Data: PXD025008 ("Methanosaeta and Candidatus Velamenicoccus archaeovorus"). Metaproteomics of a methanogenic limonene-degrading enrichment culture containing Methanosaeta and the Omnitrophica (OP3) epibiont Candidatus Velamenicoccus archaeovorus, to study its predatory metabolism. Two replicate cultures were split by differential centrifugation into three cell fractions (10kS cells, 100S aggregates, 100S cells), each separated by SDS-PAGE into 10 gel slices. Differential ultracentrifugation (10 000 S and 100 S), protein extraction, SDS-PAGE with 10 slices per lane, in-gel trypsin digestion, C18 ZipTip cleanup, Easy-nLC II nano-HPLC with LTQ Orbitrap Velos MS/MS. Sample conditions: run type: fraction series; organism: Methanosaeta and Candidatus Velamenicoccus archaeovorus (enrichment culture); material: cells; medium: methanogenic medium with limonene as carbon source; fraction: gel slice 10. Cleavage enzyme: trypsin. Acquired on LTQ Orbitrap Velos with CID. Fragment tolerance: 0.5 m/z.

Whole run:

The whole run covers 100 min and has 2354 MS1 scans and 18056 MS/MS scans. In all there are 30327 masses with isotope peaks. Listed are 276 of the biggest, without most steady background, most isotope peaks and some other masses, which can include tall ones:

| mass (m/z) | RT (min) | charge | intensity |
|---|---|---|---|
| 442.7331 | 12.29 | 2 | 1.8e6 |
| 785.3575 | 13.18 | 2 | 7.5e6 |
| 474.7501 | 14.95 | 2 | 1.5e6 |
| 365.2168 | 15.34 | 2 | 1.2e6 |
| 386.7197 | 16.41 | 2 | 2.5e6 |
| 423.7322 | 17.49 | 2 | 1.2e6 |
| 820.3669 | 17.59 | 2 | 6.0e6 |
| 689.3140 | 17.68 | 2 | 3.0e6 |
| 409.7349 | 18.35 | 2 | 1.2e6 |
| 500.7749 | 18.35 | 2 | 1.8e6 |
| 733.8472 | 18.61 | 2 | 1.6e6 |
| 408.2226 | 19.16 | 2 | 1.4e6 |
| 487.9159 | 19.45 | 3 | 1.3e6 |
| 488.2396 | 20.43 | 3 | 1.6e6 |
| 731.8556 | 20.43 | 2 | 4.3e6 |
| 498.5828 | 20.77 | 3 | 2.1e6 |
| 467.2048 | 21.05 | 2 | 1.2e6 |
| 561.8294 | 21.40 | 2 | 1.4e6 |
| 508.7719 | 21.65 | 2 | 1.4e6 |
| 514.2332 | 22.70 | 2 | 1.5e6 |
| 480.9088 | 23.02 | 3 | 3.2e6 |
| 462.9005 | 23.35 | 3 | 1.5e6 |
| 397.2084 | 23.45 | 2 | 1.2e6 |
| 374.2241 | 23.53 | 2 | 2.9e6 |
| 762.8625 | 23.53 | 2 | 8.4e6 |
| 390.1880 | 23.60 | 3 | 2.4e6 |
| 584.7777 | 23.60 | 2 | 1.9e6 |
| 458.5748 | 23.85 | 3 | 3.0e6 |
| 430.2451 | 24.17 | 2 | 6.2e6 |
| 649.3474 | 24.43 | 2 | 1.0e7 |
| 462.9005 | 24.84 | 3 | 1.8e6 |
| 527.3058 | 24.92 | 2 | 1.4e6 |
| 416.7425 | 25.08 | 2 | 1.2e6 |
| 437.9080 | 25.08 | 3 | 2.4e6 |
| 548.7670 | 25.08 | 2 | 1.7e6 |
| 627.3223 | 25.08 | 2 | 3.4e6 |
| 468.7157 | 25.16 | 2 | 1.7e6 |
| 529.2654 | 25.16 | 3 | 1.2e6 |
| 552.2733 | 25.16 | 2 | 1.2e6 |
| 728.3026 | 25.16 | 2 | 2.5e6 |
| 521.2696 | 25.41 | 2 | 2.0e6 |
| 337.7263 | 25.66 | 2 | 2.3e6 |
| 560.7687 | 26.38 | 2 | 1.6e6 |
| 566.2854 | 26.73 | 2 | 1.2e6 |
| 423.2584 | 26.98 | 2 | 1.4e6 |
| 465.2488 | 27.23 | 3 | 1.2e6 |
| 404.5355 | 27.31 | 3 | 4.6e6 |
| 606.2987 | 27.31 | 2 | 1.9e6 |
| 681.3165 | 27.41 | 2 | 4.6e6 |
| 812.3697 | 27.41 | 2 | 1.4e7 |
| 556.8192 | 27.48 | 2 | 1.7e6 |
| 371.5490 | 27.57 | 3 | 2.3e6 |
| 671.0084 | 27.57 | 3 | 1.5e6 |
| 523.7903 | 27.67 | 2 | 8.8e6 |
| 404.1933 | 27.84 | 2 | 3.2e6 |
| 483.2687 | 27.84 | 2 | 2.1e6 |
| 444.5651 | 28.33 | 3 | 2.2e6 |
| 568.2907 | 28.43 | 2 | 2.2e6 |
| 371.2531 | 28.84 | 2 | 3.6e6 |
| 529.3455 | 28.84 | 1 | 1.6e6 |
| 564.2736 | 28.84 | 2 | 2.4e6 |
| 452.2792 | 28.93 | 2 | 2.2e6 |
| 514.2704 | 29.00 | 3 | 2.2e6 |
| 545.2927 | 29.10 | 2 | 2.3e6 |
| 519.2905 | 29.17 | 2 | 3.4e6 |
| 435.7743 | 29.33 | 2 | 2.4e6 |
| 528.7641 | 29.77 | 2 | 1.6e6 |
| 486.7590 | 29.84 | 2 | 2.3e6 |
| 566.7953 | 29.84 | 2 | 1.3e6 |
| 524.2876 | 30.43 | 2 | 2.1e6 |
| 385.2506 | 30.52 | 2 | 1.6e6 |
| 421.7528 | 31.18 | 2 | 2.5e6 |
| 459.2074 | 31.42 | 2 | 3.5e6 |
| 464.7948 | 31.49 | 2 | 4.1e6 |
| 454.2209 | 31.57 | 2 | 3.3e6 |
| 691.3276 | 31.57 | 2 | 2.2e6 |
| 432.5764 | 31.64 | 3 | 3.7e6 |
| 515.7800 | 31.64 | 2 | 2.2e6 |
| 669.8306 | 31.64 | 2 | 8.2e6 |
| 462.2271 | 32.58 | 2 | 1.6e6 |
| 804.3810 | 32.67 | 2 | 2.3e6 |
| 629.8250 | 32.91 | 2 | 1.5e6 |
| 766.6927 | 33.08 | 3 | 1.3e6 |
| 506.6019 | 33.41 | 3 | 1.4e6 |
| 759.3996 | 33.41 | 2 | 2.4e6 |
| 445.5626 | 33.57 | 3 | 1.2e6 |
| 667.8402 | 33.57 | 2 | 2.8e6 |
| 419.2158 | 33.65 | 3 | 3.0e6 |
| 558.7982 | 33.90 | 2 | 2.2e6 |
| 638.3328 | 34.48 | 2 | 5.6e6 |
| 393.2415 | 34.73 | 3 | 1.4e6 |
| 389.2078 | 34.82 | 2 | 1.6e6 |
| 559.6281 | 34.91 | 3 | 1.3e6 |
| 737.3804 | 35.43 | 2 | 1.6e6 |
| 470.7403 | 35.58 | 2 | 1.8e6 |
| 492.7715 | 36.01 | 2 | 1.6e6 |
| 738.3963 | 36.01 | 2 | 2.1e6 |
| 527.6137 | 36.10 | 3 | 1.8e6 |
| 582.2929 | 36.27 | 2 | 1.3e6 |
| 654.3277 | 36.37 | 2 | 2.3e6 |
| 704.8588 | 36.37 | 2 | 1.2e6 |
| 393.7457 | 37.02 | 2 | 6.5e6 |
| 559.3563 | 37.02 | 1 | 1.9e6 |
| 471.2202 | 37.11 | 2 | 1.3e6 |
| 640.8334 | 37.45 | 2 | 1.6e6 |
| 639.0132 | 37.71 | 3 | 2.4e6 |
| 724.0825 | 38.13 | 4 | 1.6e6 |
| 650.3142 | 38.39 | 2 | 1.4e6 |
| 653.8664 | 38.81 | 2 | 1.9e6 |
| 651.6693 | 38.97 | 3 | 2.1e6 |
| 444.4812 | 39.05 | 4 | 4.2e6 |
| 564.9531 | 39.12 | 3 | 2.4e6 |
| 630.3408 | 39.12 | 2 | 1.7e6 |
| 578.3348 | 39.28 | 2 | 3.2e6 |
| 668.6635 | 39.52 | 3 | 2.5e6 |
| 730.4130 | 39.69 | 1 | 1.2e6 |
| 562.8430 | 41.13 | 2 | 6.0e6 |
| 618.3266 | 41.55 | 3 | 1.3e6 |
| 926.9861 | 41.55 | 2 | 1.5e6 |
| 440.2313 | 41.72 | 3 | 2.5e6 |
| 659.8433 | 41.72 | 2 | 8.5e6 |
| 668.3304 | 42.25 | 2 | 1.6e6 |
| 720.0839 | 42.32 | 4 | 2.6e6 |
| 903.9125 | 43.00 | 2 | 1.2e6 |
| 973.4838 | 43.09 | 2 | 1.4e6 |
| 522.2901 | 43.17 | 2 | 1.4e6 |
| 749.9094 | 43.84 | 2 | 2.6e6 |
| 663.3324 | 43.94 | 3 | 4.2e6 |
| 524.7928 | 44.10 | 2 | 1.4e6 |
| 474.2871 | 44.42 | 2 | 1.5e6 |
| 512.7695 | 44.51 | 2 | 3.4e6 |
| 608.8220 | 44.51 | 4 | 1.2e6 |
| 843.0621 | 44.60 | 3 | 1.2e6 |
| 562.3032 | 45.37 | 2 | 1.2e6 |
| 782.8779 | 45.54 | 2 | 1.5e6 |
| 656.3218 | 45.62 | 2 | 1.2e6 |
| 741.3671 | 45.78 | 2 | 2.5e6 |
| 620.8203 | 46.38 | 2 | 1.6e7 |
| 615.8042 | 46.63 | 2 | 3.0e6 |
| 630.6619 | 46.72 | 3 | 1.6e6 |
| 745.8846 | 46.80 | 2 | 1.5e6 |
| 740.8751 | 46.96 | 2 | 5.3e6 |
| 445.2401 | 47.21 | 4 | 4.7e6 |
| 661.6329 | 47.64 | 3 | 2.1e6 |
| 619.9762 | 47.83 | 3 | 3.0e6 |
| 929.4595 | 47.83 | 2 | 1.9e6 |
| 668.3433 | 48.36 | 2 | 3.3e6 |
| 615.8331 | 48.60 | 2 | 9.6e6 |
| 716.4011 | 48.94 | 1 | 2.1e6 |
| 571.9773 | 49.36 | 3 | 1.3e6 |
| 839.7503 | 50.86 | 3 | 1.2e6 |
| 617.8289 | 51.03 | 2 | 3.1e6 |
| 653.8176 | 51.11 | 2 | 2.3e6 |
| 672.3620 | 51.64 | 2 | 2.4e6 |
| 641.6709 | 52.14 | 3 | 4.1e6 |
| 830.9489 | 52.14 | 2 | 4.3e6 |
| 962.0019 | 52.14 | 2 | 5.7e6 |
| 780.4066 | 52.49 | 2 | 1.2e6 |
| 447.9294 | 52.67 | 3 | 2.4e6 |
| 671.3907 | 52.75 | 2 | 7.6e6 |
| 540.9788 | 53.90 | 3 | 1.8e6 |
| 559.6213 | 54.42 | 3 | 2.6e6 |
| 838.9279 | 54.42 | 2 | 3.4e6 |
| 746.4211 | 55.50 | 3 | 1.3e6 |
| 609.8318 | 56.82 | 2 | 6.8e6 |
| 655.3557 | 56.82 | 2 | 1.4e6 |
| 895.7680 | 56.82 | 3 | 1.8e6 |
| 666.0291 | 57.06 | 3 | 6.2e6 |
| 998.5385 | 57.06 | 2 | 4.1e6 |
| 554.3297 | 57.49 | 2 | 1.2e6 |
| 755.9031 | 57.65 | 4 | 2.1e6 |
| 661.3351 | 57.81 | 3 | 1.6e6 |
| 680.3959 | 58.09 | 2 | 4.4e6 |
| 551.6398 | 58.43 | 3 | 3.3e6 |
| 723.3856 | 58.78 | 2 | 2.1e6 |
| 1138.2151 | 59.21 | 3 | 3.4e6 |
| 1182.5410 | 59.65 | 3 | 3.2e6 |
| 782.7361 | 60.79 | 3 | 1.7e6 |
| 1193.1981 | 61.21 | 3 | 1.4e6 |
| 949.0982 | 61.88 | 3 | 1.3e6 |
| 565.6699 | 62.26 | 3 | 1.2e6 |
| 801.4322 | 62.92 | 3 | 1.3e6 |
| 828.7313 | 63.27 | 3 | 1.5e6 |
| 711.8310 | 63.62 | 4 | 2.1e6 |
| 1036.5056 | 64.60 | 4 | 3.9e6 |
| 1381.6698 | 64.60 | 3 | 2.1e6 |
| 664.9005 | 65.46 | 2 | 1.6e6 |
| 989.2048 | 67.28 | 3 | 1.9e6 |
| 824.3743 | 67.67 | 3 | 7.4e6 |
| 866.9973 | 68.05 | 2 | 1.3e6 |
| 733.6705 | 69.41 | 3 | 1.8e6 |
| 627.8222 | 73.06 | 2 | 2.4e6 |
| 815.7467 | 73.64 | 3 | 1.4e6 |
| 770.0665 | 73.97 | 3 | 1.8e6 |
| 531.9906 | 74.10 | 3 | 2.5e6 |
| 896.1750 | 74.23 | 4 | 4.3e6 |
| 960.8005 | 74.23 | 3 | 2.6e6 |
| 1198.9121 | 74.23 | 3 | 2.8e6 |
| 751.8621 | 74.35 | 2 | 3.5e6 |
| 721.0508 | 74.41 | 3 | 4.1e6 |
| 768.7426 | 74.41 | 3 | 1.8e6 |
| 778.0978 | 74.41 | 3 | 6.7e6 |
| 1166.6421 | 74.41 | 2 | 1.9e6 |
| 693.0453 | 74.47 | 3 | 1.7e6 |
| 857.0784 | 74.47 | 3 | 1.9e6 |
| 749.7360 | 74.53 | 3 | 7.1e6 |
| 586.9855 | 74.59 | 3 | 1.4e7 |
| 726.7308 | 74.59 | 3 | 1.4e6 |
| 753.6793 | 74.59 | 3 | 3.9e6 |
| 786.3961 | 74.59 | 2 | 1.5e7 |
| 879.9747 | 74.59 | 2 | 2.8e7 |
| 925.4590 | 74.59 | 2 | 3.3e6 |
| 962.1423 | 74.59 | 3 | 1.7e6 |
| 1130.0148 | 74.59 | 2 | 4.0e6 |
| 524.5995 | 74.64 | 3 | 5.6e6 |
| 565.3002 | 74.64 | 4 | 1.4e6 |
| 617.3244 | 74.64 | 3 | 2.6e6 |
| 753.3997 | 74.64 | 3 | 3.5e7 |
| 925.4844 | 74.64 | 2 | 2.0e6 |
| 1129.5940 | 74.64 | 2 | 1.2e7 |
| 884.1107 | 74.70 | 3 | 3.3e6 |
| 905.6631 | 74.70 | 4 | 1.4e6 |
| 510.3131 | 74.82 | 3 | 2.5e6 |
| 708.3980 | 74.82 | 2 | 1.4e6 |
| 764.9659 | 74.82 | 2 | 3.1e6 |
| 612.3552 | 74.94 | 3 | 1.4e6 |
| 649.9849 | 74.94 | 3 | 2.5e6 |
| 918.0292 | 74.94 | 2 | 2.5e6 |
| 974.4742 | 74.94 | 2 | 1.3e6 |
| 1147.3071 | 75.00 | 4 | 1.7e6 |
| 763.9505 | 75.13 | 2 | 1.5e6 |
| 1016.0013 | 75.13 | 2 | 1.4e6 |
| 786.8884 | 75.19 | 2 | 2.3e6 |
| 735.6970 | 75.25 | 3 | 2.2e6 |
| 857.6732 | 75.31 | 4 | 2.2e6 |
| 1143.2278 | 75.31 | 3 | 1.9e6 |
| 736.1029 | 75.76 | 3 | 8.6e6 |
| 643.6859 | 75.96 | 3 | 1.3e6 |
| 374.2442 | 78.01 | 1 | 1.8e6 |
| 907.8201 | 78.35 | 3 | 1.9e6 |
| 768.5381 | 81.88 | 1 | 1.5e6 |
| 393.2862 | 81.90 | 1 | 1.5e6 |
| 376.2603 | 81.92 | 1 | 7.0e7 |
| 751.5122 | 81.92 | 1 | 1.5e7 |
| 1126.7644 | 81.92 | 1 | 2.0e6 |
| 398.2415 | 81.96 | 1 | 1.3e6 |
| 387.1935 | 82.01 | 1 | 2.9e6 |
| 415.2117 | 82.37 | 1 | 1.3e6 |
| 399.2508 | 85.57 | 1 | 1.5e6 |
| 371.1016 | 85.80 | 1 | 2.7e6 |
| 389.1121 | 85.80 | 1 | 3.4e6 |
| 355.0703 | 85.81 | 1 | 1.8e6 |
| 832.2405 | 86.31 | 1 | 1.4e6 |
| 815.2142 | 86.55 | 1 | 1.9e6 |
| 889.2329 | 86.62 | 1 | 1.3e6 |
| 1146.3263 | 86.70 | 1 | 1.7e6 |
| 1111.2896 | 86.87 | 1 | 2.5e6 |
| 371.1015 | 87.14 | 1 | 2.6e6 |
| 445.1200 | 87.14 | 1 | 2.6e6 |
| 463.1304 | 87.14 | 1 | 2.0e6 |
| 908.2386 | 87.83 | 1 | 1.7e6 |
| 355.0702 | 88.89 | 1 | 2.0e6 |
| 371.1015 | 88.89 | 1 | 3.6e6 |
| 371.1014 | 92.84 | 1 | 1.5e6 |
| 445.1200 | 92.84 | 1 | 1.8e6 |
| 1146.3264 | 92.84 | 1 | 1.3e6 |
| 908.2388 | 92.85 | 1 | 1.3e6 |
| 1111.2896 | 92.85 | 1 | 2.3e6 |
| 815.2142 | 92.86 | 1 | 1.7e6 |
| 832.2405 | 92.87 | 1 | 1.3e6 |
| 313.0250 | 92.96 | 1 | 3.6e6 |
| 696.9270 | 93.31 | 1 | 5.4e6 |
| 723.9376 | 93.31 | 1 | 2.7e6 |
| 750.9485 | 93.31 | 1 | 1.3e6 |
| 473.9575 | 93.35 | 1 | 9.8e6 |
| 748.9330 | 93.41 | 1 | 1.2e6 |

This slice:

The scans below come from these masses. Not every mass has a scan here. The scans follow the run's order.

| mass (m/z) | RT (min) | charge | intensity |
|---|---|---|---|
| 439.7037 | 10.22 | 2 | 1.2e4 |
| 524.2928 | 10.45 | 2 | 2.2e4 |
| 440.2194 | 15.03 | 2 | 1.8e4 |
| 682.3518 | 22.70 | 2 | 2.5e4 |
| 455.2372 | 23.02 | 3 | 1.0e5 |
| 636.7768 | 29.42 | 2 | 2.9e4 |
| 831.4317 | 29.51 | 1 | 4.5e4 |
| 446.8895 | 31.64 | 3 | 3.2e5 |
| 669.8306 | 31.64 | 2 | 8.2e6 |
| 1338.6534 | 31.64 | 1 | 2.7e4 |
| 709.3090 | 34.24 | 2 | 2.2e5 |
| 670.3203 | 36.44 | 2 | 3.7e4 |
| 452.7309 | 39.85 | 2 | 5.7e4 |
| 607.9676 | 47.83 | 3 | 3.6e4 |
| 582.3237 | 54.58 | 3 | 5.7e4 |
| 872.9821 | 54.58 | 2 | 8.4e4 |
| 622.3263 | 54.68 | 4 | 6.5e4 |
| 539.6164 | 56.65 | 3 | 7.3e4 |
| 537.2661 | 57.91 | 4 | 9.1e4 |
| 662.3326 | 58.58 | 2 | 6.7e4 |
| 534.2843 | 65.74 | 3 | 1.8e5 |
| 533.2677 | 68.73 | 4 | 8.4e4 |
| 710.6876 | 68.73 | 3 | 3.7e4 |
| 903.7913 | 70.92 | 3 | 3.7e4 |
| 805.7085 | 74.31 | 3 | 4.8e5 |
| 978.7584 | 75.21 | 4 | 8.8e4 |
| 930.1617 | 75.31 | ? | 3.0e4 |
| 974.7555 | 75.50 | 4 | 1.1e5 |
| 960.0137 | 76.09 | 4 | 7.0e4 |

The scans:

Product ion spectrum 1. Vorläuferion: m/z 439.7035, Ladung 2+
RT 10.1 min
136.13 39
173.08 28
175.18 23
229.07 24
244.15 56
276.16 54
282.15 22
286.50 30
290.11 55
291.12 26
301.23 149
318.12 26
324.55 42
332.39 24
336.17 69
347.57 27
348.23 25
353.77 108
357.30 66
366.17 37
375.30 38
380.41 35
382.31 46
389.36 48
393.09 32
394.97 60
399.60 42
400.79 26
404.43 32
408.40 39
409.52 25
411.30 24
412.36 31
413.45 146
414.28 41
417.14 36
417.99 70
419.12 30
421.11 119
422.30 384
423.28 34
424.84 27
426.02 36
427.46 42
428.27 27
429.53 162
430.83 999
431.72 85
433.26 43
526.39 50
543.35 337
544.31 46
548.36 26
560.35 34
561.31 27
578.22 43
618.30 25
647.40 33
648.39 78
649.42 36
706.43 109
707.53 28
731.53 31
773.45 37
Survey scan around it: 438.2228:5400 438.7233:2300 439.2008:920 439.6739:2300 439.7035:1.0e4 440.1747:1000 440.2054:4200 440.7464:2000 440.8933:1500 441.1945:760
Suggested sequence: DGYNQGPK
Certainty: firm
Assignments: 136.13 [imm Y]; 173.08 [b2]; 244.15 [y2]; 301.23 [y3]; 318.12 [b3-H2O]; 336.17 [b3]; 353.77 [y6²⁺]; 430.83 [precursor-H2O²⁺]; 433.26 [b4-NH3]; 543.35 [y5]; 544.31 [y5+i]; 560.35 [b5-H2O]; 578.22 [b5]; 618.30 [b6-NH3]; 706.43 [y6]; 707.53 [y6+i]

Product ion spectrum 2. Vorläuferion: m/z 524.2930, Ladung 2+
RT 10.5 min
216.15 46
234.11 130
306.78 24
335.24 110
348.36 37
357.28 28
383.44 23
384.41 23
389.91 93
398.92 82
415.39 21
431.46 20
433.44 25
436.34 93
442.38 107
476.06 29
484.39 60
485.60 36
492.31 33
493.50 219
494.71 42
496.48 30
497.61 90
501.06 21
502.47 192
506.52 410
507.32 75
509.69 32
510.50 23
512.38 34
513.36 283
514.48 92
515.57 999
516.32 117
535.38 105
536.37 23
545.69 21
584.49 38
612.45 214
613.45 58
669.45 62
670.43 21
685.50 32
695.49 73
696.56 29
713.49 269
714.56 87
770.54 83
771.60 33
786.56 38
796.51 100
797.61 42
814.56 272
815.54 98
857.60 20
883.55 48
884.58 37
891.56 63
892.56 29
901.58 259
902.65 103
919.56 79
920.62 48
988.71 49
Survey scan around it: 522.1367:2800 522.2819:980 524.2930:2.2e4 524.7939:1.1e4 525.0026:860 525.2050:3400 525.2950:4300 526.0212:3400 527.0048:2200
Suggested sequence: RGVAEVTTSK
Certainty: firm
Assignments: 216.15 [y2-H2O]; 234.11 [y2]; 335.24 [y3]; 384.41 [b4]; 436.34 [y4]; 513.36 [b5]; 514.48 [b5+i]; 515.57 [precursor-H2O²⁺]; 535.38 [y5]; 536.37 [y5+i]; 584.49 [a6]; 612.45 [b6]; 613.45 [b6+i]; 685.50 [a7]; 695.49 [b7-H2O]; 713.49 [b7]; 714.56 [b7+i]; 786.56 [a8]; 796.51 [b8-H2O]; 814.56 [b8]; 815.54 [b8+i]; 883.55 [b9-H2O]; 891.56 [y9]; 892.56 [y9+i]; 901.58 [b9]; 902.65 [b9+i]

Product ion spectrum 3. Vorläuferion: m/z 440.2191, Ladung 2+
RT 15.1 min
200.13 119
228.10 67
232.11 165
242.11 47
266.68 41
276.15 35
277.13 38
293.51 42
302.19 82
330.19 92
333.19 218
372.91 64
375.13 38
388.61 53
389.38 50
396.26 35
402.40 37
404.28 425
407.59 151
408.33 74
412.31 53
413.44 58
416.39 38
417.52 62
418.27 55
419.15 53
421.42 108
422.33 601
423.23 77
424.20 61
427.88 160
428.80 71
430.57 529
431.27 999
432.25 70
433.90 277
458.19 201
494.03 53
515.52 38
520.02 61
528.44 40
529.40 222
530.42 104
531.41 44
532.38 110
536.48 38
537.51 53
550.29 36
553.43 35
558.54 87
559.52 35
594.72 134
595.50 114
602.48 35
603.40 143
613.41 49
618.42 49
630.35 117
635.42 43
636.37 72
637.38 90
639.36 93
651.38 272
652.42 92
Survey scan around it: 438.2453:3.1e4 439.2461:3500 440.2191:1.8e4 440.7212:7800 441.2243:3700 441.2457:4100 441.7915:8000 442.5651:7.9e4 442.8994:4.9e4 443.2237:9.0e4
Suggested sequence: EFAQATGR
Certainty: fair
Assignments: 232.11 [y2]; 277.13 [b2]; 302.19 [y6²⁺]; 330.19 [b3-H2O]; 333.19 [y3]; 404.28 [y4]; 431.27 [precursor-H2O²⁺]; 458.19 [b4-H2O]; 532.38 [y5]; 603.40 [y6]; 630.35 [b6-H2O]

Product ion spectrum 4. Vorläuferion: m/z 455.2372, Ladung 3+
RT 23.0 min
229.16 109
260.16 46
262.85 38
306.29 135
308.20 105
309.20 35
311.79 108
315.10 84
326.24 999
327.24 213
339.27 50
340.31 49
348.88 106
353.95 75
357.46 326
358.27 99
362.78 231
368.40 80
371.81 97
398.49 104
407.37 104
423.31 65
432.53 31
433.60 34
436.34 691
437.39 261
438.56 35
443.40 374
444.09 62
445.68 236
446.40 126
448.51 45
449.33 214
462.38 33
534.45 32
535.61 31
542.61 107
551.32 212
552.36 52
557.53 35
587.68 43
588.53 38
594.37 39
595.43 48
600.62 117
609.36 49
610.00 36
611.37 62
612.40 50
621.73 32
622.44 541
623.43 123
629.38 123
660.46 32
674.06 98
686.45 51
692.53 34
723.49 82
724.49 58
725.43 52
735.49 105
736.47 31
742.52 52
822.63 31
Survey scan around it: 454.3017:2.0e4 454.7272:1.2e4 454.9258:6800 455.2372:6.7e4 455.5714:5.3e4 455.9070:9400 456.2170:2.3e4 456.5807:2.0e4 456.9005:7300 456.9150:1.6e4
Suggested sequence: QRQESIAQFEK
Certainty: firm
Assignments: 306.29 [b5-H2O²⁺]; 311.79 [y5²⁺]; 315.10 [b5²⁺]; 362.78 [b6-H2O²⁺]; 368.40 [y6²⁺]; 371.81 [b6²⁺]; 398.49 [b7-H2O²⁺]; 407.37 [b7²⁺]; 423.31 [y3]; 449.33 [precursor-H2O³⁺]; 551.32 [y4]; 552.36 [y4+i]; 611.37 [b5-H2O]; 622.44 [y5]; 623.43 [y5+i]; 629.38 [b5]; 735.49 [y6]; 736.47 [y6+i]; 742.52 [b6]; 822.63 [y7]

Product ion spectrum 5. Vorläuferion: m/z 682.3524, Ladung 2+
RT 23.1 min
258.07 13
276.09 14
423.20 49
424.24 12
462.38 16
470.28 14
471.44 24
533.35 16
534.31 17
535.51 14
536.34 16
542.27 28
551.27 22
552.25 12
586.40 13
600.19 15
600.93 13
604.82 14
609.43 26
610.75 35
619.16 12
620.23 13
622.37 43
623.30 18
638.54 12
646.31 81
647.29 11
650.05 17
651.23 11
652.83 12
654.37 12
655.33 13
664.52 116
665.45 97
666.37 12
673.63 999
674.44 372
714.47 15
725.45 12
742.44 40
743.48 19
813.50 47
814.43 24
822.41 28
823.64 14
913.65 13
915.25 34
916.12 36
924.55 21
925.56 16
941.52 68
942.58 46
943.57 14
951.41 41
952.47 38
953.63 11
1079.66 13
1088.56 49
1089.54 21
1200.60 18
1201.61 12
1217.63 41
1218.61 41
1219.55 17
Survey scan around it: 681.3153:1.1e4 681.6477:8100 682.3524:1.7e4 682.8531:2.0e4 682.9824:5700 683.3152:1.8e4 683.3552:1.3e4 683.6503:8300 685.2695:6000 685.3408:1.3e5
Same neutral mass as scan 4, at another charge and at about the same time. Shared peaks include scan 4's b6, y3, y4, y5 and y7.
Suggested sequence: QRQESIAQFEK
Certainty: firm
Assignments: 423.20 [y3]; 424.24 [y3+i]; 471.44 [b8²⁺]; 542.27 [b4]; 551.27 [y4]; 622.37 [y5]; 623.30 [y5+i]; 673.63 [precursor-H2O²⁺]; 742.44 [b6]; 743.48 [b6+i]; 813.50 [b7]; 814.43 [b7+i]; 822.41 [y7]; 924.55 [b8-NH3]; 941.52 [b8]; 942.58 [b8+i]; 951.41 [y8]; 1088.56 [b9]; 1089.54 [b9+i]

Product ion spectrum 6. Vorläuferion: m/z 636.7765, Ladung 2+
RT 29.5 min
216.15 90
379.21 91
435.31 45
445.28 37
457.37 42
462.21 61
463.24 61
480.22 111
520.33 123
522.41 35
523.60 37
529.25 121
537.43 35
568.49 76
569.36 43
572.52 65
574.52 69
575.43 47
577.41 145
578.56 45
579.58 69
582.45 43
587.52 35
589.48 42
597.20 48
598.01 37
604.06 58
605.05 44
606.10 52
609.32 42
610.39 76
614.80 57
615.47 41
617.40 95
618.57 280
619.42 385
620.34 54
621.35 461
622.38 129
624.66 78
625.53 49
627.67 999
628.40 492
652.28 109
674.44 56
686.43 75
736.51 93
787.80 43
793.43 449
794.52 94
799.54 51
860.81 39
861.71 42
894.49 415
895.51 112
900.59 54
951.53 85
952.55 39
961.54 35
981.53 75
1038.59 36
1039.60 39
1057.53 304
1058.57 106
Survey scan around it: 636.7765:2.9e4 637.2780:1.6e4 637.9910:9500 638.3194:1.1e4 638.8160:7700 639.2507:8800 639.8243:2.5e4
Suggested sequence: TNYTGDPDSFR
Certainty: good
Assignments: 216.15 [b2]; 379.21 [b3]; 462.21 [b4-H2O]; 463.24 [b4-NH3]; 480.22 [b4]; 520.33 [b5-NH3 or y9-H2O²⁺]; 529.25 [y9²⁺]; 537.43 [b5]; 577.41 [y10-H2O²⁺]; 621.35 [y5]; 622.38 [y5+i]; 627.67 [precursor-H2O²⁺]; 652.28 [b6]; 736.51 [y6]; 793.43 [y7]; 794.52 [y7+i]; 894.49 [y8]; 895.51 [y8+i]; 951.53 [b9]; 952.55 [b9+i]; 1039.60 [y9-H2O]; 1057.53 [y9]; 1058.57 [y9+i]

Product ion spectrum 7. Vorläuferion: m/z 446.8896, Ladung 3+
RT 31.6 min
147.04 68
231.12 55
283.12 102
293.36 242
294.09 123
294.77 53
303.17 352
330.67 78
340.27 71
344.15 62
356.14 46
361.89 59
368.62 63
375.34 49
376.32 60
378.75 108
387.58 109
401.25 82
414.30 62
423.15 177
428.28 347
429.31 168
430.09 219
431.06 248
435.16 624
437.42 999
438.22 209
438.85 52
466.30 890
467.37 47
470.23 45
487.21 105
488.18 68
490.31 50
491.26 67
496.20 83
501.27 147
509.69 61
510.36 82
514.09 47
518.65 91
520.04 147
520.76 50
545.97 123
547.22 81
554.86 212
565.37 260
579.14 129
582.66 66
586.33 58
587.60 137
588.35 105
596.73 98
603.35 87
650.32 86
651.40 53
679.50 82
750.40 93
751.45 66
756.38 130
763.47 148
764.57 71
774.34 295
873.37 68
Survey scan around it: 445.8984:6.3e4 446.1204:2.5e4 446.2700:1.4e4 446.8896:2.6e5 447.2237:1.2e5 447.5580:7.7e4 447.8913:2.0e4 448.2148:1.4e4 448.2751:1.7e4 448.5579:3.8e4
Suggested sequence: TELGSDGNVYGVK
Certainty: firm
Assignments: 147.04 [y1]; 231.12 [b2]; 293.36 [b6-H2O²⁺]; 303.17 [y3]; 330.67 [b7²⁺]; 340.27 [y6²⁺]; 344.15 [b3]; 378.75 [b8-H2O²⁺]; 387.58 [b8²⁺]; 401.25 [b4]; 428.28 [b9-H2O²⁺]; 437.42 [b9²⁺]; 466.30 [y4]; 467.37 [y4+i]; 518.65 [b10²⁺]; 545.97 [y11-H2O²⁺]; 554.86 [y11²⁺]; 565.37 [y5]; 596.73 [b12²⁺]; 603.35 [b6]; 679.50 [y6]; 756.38 [b8-H2O]; 774.34 [b8]; 873.37 [b9]

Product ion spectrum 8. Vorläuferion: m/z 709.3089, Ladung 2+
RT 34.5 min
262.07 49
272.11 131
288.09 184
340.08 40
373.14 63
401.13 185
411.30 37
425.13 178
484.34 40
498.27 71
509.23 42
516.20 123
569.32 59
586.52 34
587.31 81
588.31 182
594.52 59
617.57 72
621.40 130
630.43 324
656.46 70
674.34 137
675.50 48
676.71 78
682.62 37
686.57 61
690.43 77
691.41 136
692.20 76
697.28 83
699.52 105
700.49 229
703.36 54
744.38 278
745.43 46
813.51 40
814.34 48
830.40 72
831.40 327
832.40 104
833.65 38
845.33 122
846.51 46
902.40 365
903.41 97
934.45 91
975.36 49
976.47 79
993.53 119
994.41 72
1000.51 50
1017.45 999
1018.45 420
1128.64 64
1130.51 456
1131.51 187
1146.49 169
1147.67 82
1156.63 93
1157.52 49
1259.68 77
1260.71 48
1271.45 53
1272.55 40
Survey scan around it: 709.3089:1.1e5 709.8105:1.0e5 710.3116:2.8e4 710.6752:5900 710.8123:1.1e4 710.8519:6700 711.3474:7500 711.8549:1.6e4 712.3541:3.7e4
Suggested sequence: SAEIDAQDYYDK
Certainty: firm
Assignments: 262.07 [y2]; 288.09 [b3]; 373.14 [a4]; 401.13 [b4]; 425.13 [y3]; 498.27 [b5-H2O]; 509.23 [y8²⁺]; 516.20 [b5]; 569.32 [b6-H2O]; 587.31 [b6]; 588.31 [y4]; 621.40 [y10-H2O²⁺]; 630.43 [y10²⁺]; 697.28 [b7-H2O]; 700.49 [precursor-H2O²⁺]; 703.36 [y5]; 814.34 [y6-NH3]; 830.40 [b8]; 831.40 [y6]; 832.40 [y6+i]; 902.40 [y7]; 903.41 [y7+i]; 975.36 [b9-H2O]; 976.47 [b9-NH3]; 993.53 [b9]; 994.41 [b9+i]; 1017.45 [y8]; 1018.45 [y8+i]; 1130.51 [y9]; 1131.51 [y9+i]; 1156.63 [b10]; 1157.52 [b10+i]; 1259.68 [y10]; 1260.71 [y10+i]; 1271.45 [b11]; 1272.55 [b11+i]

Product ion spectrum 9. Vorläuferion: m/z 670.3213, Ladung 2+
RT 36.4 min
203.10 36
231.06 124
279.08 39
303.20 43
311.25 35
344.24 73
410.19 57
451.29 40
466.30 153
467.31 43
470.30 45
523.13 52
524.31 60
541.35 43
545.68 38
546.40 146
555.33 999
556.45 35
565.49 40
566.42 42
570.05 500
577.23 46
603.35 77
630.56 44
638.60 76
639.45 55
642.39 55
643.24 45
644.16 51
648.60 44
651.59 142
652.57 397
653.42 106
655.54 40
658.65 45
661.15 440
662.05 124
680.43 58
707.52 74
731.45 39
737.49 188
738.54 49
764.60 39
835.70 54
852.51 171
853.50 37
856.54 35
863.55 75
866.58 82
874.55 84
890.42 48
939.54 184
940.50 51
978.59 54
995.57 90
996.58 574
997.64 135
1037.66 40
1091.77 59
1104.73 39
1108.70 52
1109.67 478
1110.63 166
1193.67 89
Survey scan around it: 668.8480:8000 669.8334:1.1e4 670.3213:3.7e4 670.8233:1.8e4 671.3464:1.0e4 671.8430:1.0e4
Relative to scan 7, this peptide measures about 0.98 Da heavier. The peaks in common include that scan's b2, b3, b6, y3, y4, y5 and y11²⁺.
Suggested sequence: TELGSDGN(deam)VYGVK
Certainty: good
Assignments: 203.10 [a2]; 231.06 [b2]; 303.20 [y3]; 344.24 [b3]; 466.30 [y4]; 467.31 [y4+i]; 546.40 [y11-H2O²⁺]; 555.33 [y11²⁺]; 565.49 [y5]; 603.35 [b6]; 642.39 [b7-H2O]; 661.15 [precursor-H2O²⁺]; 680.43 [y6]; 737.49 [y7]; 738.54 [y7+i]; 852.51 [y8]; 853.50 [y8+i]; 856.54 [b9-H2O]; 874.55 [b9]; 939.54 [y9]; 940.50 [y9+i]; 978.59 [y10-H2O]; 996.58 [y10]; 997.64 [y10+i]; 1037.66 [b10]; 1109.67 [y11]; 1110.63 [y11+i]; 1193.67 [b12]

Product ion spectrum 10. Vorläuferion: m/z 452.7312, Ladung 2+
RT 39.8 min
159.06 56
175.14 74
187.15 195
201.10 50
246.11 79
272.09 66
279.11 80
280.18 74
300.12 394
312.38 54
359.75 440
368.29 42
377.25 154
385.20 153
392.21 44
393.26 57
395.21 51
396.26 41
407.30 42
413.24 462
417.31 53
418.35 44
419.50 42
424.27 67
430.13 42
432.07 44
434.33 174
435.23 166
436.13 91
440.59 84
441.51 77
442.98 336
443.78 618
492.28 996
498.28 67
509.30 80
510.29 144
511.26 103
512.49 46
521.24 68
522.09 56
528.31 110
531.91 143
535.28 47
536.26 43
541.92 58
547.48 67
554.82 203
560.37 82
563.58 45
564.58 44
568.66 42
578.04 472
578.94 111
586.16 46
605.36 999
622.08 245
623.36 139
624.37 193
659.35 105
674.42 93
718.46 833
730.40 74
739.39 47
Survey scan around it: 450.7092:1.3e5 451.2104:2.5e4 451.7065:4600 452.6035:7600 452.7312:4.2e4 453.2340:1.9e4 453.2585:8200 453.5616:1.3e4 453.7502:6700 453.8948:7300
Suggested sequence: GELLDMAR
Certainty: firm
Assignments: 159.06 [a2]; 175.14 [y1]; 187.15 [b2]; 246.11 [y2]; 300.12 [b3]; 359.75 [y6²⁺]; 377.25 [y3]; 395.21 [b4-H2O]; 413.24 [b4]; 424.27 [y7²⁺]; 443.78 [precursor-H2O²⁺]; 492.28 [y4]; 510.29 [b5-H2O]; 528.31 [b5]; 605.36 [y5]; 659.35 [b6]; 718.46 [y6]; 730.40 [b7]

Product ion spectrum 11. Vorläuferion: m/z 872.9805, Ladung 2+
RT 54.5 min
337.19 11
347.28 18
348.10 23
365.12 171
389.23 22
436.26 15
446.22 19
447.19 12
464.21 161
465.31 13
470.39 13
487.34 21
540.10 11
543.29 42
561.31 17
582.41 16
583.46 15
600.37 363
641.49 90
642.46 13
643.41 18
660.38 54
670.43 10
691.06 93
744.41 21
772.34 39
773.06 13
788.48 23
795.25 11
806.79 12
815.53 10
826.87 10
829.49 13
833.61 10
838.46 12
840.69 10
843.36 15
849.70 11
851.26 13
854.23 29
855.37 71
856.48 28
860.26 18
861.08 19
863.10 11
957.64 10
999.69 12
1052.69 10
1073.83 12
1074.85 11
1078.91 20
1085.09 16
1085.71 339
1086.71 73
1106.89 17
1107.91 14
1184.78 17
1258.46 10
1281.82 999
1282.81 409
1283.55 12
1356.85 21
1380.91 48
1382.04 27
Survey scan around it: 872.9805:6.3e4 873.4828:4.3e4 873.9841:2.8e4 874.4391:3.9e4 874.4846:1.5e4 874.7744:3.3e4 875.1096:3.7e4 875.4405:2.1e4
Suggested sequence: NSYVPVPLSGTAAVTLR
Certainty: firm
Assignments: 348.10 [b3-NH3]; 365.12 [b3]; 389.23 [y3]; 464.21 [b4]; 465.31 [b4+i]; 543.29 [b5-H2O]; 641.49 [y13²⁺]; 660.38 [b6]; 691.06 [y14²⁺]; 788.48 [y8]; 1085.71 [y11]; 1086.71 [y11+i]; 1281.82 [y13]; 1282.81 [y13+i]; 1356.85 [b14]; 1380.91 [y14]; 1382.04 [y14+i]

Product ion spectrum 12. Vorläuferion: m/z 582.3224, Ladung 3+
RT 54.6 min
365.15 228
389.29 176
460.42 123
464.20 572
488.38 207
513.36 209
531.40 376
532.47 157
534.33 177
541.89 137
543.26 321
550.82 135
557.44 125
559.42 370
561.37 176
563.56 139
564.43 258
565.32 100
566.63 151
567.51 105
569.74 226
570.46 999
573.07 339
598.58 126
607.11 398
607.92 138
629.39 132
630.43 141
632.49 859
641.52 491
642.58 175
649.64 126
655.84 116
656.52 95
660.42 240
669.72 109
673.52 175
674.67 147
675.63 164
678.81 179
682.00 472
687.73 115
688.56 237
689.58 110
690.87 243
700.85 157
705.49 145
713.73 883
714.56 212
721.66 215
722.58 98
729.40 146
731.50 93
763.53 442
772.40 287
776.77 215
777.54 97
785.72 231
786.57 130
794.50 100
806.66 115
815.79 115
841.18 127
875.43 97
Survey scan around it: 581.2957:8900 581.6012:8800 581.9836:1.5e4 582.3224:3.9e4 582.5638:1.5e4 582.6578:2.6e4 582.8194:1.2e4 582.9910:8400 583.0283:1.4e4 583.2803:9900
The same neutral mass as scan 11, in a different charge state and at about the same time. The peaks in common include scan 11's b3, b4, b6, y3 and y13²⁺.
Suggested sequence: NSYVPVPLSGTAAVTLR
Certainty: firm
Assignments: 365.15 [b3]; 389.29 [y3]; 464.20 [b4]; 488.38 [y4]; 543.26 [y11²⁺ or b5-H2O]; 559.42 [y5]; 561.37 [b5]; 629.39 [b13²⁺]; 630.43 [y6]; 641.52 [y13²⁺]; 660.42 [b6]; 729.40 [b15²⁺ or a7]; 731.50 [y7]

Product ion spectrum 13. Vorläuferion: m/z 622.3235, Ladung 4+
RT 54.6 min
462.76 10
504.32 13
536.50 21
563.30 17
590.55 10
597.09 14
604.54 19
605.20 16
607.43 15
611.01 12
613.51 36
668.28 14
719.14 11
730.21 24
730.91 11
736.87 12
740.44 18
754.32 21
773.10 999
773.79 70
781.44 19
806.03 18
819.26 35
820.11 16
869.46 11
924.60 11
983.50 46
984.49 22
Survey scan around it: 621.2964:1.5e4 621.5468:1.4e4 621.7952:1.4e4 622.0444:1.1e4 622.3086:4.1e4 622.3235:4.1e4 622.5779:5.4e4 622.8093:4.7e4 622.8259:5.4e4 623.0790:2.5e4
Suggested sequence: unidentified

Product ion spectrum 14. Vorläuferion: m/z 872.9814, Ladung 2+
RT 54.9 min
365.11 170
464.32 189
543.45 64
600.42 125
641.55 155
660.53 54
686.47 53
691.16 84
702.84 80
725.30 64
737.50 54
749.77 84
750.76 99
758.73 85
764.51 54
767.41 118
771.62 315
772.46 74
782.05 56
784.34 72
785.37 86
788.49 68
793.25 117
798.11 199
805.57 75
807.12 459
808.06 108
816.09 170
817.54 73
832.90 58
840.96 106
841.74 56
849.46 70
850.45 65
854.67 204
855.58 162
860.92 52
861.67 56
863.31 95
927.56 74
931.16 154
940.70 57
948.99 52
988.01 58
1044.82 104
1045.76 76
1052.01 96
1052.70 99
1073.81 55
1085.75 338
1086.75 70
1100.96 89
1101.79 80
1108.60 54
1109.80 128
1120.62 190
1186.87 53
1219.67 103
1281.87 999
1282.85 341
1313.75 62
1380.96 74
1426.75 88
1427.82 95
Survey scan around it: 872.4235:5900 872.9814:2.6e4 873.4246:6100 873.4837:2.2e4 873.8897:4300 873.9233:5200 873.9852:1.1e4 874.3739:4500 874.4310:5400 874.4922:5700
The same precursor as scan 11 and at about the same time. Recurring here: that scan's b4, b6, y8, y11, y13, y13²⁺, y14 and y14²⁺.
Suggested sequence: NSYVPVPLSGTAAVTLR
Certainty: good
Assignments: 365.11 [b3]; 464.32 [b4]; 641.55 [y13²⁺]; 660.53 [b6]; 691.16 [y14²⁺]; 771.62 [y8-NH3]; 772.46 [y8-NH3+i]; 788.49 [y8]; 807.12 [y16-H2O²⁺]; 816.09 [y16²⁺]; 940.70 [b9-NH3]; 1085.75 [y11]; 1086.75 [y11+i]; 1186.87 [b12]; 1281.87 [y13]; 1282.85 [y13+i]; 1380.96 [y14]

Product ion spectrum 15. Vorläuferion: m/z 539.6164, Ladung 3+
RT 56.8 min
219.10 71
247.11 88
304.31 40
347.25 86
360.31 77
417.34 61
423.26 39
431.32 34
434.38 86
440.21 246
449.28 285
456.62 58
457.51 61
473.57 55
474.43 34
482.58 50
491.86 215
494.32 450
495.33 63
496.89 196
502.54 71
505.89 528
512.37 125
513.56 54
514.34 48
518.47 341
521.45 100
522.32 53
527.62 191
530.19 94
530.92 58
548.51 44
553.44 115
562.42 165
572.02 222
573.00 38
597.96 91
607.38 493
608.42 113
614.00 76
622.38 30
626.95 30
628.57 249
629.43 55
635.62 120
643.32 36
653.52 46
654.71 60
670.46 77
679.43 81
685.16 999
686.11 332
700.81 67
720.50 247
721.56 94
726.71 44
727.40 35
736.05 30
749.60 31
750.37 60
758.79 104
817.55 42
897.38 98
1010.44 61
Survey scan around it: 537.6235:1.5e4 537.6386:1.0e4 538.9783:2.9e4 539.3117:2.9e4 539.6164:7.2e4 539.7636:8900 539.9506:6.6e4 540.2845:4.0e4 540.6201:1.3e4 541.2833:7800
Suggested sequence: TAHLPDDM(ox)LLFSIK
Certainty: firm
Assignments: 304.31 [y5²⁺]; 347.25 [y3]; 423.26 [b4]; 434.38 [y7²⁺]; 440.21 [b8-H2O²⁺]; 449.28 [b8²⁺]; 491.86 [y8²⁺]; 494.32 [y4]; 495.33 [y4+i]; 496.89 [b9-H2O²⁺]; 505.89 [b9²⁺]; 553.44 [b10-H2O²⁺]; 562.42 [b10²⁺]; 597.96 [y10²⁺]; 607.38 [y5]; 608.42 [y5+i]; 679.43 [b12²⁺]; 720.50 [y6]; 721.56 [y6+i]; 736.05 [b13²⁺]; 750.37 [b7]; 758.79 [y13²⁺]; 897.38 [b8]; 1010.44 [b9]

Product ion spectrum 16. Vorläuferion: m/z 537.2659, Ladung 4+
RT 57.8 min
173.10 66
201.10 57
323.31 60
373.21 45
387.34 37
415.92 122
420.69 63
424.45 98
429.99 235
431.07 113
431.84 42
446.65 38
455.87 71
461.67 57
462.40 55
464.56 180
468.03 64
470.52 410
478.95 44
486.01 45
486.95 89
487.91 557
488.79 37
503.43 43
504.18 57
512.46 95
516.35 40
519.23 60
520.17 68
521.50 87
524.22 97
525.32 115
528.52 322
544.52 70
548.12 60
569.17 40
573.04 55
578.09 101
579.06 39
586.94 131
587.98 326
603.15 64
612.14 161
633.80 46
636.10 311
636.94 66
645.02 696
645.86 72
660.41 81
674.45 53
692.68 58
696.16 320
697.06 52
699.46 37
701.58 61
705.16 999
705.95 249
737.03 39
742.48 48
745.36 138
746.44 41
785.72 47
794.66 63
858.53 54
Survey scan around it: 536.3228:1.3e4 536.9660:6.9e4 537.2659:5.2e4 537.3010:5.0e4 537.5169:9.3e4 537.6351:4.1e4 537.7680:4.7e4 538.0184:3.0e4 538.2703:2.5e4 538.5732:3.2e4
Suggested sequence: TKDTLDALNSILTDM(ox)HEGR
Certainty: firm
Assignments: 429.99 [b8²⁺]; 486.95 [b9²⁺]; 487.91 [y8²⁺]; 521.50 [b10-H2O²⁺]; 578.09 [b11-H2O²⁺]; 586.94 [b11²⁺]; 587.98 [y10²⁺]; 645.02 [y11²⁺]; 674.45 [b6]; 701.58 [y12²⁺]; 737.03 [y13²⁺]; 745.36 [b7]; 746.44 [b7+i]; 858.53 [b8]

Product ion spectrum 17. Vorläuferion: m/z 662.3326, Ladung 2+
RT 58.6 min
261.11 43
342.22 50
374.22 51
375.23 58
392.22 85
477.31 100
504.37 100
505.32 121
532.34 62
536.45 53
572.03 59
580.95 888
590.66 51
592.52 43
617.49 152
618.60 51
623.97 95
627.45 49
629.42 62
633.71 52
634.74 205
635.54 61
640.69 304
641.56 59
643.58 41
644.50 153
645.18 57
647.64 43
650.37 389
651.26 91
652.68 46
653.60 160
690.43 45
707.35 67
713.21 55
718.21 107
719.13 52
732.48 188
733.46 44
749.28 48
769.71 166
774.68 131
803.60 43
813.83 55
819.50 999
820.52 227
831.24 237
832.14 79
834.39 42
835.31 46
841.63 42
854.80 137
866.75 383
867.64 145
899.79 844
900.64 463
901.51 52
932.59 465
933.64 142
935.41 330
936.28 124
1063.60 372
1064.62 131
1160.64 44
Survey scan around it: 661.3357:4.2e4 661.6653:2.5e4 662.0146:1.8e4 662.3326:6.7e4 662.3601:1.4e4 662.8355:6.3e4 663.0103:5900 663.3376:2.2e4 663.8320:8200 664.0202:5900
Suggested sequence: YPMLSDLELSR
Certainty: firm
Assignments: 261.11 [b2]; 374.22 [b3-H2O]; 392.22 [b3]; 477.31 [a4]; 504.37 [y4]; 505.32 [b4]; 532.34 [y9²⁺]; 580.95 [y10²⁺]; 617.49 [y5]; 618.60 [y5+i]; 653.60 [precursor-H2O²⁺]; 707.35 [b6]; 732.48 [y6]; 733.46 [y6+i]; 819.50 [y7]; 932.59 [y8]; 933.64 [y8+i]; 1063.60 [y9]; 1064.62 [y9+i]; 1160.64 [y10]

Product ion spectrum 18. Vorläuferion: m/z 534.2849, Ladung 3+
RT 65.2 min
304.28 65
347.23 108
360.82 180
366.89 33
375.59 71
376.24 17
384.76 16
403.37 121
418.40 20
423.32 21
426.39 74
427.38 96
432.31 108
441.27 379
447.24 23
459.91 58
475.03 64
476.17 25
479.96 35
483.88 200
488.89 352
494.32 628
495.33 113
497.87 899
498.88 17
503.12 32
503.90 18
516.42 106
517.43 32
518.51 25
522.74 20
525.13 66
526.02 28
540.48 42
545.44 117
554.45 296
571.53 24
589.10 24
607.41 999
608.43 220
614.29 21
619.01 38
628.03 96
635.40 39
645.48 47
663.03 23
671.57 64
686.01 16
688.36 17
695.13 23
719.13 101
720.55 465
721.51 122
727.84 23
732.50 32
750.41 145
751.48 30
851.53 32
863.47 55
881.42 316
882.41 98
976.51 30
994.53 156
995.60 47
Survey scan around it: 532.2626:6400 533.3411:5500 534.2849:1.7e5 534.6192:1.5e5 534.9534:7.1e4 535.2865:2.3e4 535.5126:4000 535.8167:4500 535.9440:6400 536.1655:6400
Compared with scan 15, this peptide measures about 15.99 Da lighter. Shared peaks include scan 15's b4, y3, y4, y5, y5²⁺ and y6. Moved by the same mass, divided by the ion's charge: that scan's b8 to 881.42, b8²⁺ to 441.27, b9 to 994.53, b9²⁺ to 497.87, b10²⁺ to 554.45.
Suggested sequence: TAHLPDDMLLFSIK
Certainty: firm
Assignments: 304.28 [y5²⁺]; 347.23 [y3]; 360.82 [y6²⁺]; 423.32 [b4]; 426.39 [y7²⁺]; 432.31 [b8-H2O²⁺]; 441.27 [b8²⁺]; 483.88 [y8²⁺]; 488.89 [b9-H2O²⁺]; 494.32 [y4]; 495.33 [y4+i]; 497.87 [b9²⁺]; 545.44 [b10-H2O²⁺]; 554.45 [b10²⁺]; 607.41 [y5]; 608.43 [y5+i]; 628.03 [b11²⁺]; 635.40 [b6]; 671.57 [b12²⁺]; 719.13 [b13-H2O²⁺]; 720.55 [y6]; 721.51 [y6+i]; 750.41 [b7 or y13²⁺]; 851.53 [y7]; 881.42 [b8]; 882.41 [b8+i]; 976.51 [b9-H2O]; 994.53 [b9]; 995.60 [b9+i]

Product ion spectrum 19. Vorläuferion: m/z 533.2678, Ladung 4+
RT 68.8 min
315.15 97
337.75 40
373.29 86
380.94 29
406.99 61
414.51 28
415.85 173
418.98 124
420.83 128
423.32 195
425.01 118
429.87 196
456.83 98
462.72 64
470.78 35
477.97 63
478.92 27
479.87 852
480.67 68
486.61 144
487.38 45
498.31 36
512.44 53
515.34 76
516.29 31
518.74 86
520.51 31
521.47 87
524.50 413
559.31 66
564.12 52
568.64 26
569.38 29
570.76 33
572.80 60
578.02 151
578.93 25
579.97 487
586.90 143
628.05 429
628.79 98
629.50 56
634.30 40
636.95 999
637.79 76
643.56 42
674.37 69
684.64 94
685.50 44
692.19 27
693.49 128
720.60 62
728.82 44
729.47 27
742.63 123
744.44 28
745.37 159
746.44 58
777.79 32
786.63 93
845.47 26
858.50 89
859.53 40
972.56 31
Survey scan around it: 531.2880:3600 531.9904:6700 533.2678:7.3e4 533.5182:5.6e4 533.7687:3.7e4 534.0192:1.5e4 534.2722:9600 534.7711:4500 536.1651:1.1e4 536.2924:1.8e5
Relative to scan 16, the neutral mass is about 15.99 Da lighter. The peaks in common include that scan's b6, b7, b8, b8²⁺ and b11²⁺. Shifted by that mass, divided by the ion's charge: scan 16's y8²⁺ to 479.87, y10²⁺ to 579.97, y11²⁺ to 636.95, y12²⁺ to 693.49, y13²⁺ to 728.82.
Suggested sequence: TKDTLDALNSILTDMHEGR
Certainty: firm
Assignments: 315.15 [y5²⁺]; 373.29 [b7²⁺]; 423.32 [y7²⁺]; 425.01 [y11³⁺]; 429.87 [b8²⁺]; 479.87 [y8²⁺]; 486.61 [b9²⁺ or y13³⁺]; 498.31 [y4]; 521.47 [b10-H2O²⁺]; 524.50 [y14³⁺]; 559.31 [b5]; 578.02 [b11-H2O²⁺]; 579.97 [y10²⁺]; 586.90 [b11²⁺]; 636.95 [y11²⁺]; 643.56 [b12²⁺]; 674.37 [b6]; 693.49 [y12²⁺]; 728.82 [y13²⁺]; 742.63 [b14-H2O²⁺]; 744.44 [y6]; 745.37 [b7]; 746.44 [b7+i]; 786.63 [y14²⁺]; 845.47 [y7]; 858.50 [b8]; 859.53 [b8+i]; 972.56 [b9]

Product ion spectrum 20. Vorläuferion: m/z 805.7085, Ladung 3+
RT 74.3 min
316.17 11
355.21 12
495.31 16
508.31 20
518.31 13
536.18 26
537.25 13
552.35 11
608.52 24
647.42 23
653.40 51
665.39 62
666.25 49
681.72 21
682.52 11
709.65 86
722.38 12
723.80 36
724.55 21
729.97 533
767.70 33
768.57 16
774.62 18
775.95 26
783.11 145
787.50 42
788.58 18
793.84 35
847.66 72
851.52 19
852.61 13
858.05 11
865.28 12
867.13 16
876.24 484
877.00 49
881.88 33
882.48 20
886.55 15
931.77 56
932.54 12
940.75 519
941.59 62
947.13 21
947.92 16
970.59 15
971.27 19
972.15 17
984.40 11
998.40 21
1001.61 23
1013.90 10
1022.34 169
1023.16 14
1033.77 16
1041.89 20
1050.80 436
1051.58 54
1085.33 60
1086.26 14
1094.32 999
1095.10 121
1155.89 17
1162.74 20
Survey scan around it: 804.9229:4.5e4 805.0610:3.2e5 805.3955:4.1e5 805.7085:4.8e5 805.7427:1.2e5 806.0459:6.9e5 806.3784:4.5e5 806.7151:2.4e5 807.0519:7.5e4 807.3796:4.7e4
Suggested sequence: DISGYEGEFSDIIHQAPAFYR
Certainty: good
Assignments: 536.18 [b5]; 608.52 [y10²⁺]; 653.40 [y5]; 665.39 [b6]; 709.65 [y12²⁺]; 729.97 [y19³⁺]; 783.11 [y13²⁺]; 847.66 [y14²⁺]; 876.24 [y15²⁺]; 881.88 [b16²⁺]; 940.75 [y16²⁺]; 998.40 [b9]; 1022.34 [y17²⁺]; 1050.80 [y18²⁺]; 1094.32 [y19²⁺]

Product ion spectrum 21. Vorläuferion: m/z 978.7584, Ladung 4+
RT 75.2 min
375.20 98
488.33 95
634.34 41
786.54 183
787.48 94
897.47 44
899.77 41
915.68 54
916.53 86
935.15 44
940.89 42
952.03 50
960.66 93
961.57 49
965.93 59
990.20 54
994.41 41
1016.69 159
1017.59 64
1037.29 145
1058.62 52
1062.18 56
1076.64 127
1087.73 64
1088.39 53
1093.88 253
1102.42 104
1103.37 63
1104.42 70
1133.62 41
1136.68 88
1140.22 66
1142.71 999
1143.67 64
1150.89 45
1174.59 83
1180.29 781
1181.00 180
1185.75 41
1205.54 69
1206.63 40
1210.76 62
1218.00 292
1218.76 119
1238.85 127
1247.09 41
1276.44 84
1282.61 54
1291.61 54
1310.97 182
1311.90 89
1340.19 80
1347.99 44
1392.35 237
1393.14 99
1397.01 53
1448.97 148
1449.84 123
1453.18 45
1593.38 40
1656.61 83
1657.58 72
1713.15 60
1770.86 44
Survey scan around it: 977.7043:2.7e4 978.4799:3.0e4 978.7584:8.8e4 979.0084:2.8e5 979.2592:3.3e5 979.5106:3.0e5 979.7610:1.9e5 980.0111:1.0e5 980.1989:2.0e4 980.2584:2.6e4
Suggested sequence: GSITQFPILTM(ox)PGDDITHPIPDLSGYITEGQILISR
Certainty: good
Assignments: 375.20 [y3]; 488.33 [y4]; 634.34 [b6]; 786.54 [y7]; 787.48 [y7+i]; 915.68 [y8]; 1016.69 [y9]; 1017.59 [y9+i]; 1058.62 [b10]; 1093.88 [y30³⁺]; 1142.71 [y31³⁺]; 1205.54 [b11]; 1206.63 [b11+i]; 1210.76 [y22-H2O²⁺]; 1238.85 [b23²⁺]; 1310.97 [b25²⁺]; 1392.35 [b26²⁺]; 1448.97 [b27²⁺]; 1656.61 [b31²⁺]

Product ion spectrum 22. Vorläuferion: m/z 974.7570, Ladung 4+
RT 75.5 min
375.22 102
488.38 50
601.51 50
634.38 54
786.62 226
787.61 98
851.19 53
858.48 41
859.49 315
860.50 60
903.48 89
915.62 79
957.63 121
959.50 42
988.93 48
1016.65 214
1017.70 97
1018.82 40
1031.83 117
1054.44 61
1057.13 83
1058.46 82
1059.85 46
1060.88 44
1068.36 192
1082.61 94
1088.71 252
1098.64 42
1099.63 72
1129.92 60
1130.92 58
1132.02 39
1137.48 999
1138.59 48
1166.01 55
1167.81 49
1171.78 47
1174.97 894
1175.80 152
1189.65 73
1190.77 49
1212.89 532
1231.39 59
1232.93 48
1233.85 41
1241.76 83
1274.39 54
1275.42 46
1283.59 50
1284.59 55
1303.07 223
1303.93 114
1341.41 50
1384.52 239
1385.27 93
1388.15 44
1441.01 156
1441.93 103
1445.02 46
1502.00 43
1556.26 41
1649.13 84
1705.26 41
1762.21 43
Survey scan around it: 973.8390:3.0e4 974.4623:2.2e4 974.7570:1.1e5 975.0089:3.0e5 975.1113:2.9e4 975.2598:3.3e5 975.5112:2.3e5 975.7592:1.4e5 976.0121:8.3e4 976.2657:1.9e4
Against scan 21, this peptide measures about 16.01 Da lighter. Shared peaks include that scan's b6, b10, y3, y4, y7, y8 and y9. Shifted by that mass, divided by the ion's charge: that scan's b11 to 1189.65, b25²⁺ to 1303.07, b26²⁺ to 1384.52, b27²⁺ to 1441.01, y30³⁺ to 1088.71.
Suggested sequence: GSITQFPILTMPGDDITHPIPDLSGYITEGQILISR
Certainty: good
Assignments: 375.22 [y3]; 488.38 [y4]; 601.51 [y5]; 634.38 [b6]; 786.62 [y7]; 787.61 [y7+i]; 903.48 [y25³⁺]; 915.62 [y8]; 957.63 [b9]; 1016.65 [y9]; 1017.70 [y9+i]; 1058.46 [b10]; 1068.36 [b20²⁺]; 1088.71 [y30³⁺]; 1129.92 [y10]; 1137.48 [y31³⁺]; 1171.78 [b11-H2O]; 1189.65 [b11]; 1190.77 [b11+i]; 1274.39 [b24²⁺]; 1303.07 [b25²⁺]; 1384.52 [b26²⁺]; 1441.01 [b27²⁺]

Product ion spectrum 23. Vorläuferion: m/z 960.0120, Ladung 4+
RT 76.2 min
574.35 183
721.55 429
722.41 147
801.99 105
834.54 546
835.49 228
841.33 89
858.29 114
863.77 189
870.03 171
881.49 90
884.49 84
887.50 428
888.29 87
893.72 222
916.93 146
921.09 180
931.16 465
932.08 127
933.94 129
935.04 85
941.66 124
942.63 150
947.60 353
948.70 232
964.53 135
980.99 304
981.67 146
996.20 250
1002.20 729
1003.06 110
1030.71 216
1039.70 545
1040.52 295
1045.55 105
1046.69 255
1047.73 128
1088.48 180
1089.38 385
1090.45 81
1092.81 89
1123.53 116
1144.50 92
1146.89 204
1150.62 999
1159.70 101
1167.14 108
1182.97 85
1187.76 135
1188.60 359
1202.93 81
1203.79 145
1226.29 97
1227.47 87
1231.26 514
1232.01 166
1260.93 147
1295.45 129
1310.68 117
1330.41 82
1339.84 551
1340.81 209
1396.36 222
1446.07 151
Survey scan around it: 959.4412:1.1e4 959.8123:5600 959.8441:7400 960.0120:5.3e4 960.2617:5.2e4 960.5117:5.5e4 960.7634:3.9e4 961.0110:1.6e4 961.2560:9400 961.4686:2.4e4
Suggested sequence: AIHN(deam)SINASITPEELAAVKESDLDSAIVLIFNAIEK
Certainty: tentative
Alternatives: AIHNSIN(deam)ASITPEELAAVKESDLDSAIVLIFNAIEK (tentative)
The doubt is over which residue is modified.
Assignments for the first candidate: 574.35 [y5]; 721.55 [y6]; 722.41 [y6+i]; 834.54 [y7]; 835.49 [y7+i]; 881.49 [a9]; 916.93 [b18²⁺]; 931.16 [b27³⁺]; 947.60 [y8]; 948.70 [y8+i]; 980.99 [b19²⁺]; 1002.20 [b29³⁺]; 1039.70 [b30³⁺]; 1045.55 [b20²⁺]; 1046.69 [y9]; 1047.73 [y9+i]; 1089.38 [b21²⁺]; 1123.53 [b11 or y21²⁺]; 1146.89 [b22²⁺]; 1150.62 [b33³⁺]; 1159.70 [y10]; 1231.26 [b35³⁺]; 1260.93 [b24²⁺]; 1339.84 [b26²⁺]; 1396.36 [b27²⁺]; 1446.07 [b28²⁺]

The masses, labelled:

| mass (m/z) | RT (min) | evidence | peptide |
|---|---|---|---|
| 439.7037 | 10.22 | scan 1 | DGYNQGPK |
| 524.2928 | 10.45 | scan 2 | RGVAEVTTSK |
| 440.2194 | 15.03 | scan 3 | EFAQATGR (uncertain) |
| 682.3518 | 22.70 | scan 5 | QRQESIAQFEK |
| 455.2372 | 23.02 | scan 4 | QRQESIAQFEK |
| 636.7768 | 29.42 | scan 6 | TNYTGDPDSFR |
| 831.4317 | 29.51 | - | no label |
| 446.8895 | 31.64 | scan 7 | TELGSDGNVYGVK |
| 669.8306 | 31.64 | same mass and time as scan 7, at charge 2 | TELGSDGNVYGVK |
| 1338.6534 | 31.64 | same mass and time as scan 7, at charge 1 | TELGSDGNVYGVK |
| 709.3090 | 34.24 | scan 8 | SAEIDAQDYYDK |
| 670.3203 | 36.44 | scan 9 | TELGSDGN(deam)VYGVK |
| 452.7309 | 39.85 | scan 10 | GELLDMAR |
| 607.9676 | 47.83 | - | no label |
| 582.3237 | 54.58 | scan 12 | NSYVPVPLSGTAAVTLR |
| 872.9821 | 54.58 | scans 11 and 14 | NSYVPVPLSGTAAVTLR |
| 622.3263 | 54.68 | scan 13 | no label |
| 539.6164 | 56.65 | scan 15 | TAHLPDDM(ox)LLFSIK |
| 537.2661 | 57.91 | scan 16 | TKDTLDALNSILTDM(ox)HEGR |
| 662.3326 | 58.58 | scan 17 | YPMLSDLELSR |
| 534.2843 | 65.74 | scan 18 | TAHLPDDMLLFSIK |
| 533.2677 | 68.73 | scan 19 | TKDTLDALNSILTDMHEGR |
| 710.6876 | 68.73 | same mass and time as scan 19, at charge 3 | TKDTLDALNSILTDMHEGR |
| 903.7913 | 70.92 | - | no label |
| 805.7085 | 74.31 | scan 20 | DISGYEGEFSDIIHQAPAFYR |
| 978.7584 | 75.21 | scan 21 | GSITQFPILTM(ox)PGDDITHPIPDLSGYITEGQILISR |
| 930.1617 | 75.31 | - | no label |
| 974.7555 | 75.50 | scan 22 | GSITQFPILTMPGDDITHPIPDLSGYITEGQILISR |
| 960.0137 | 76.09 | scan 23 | AIHN(deam)SINASITPEELAAVKESDLDSAIVLIFNAIEK (site uncertain) |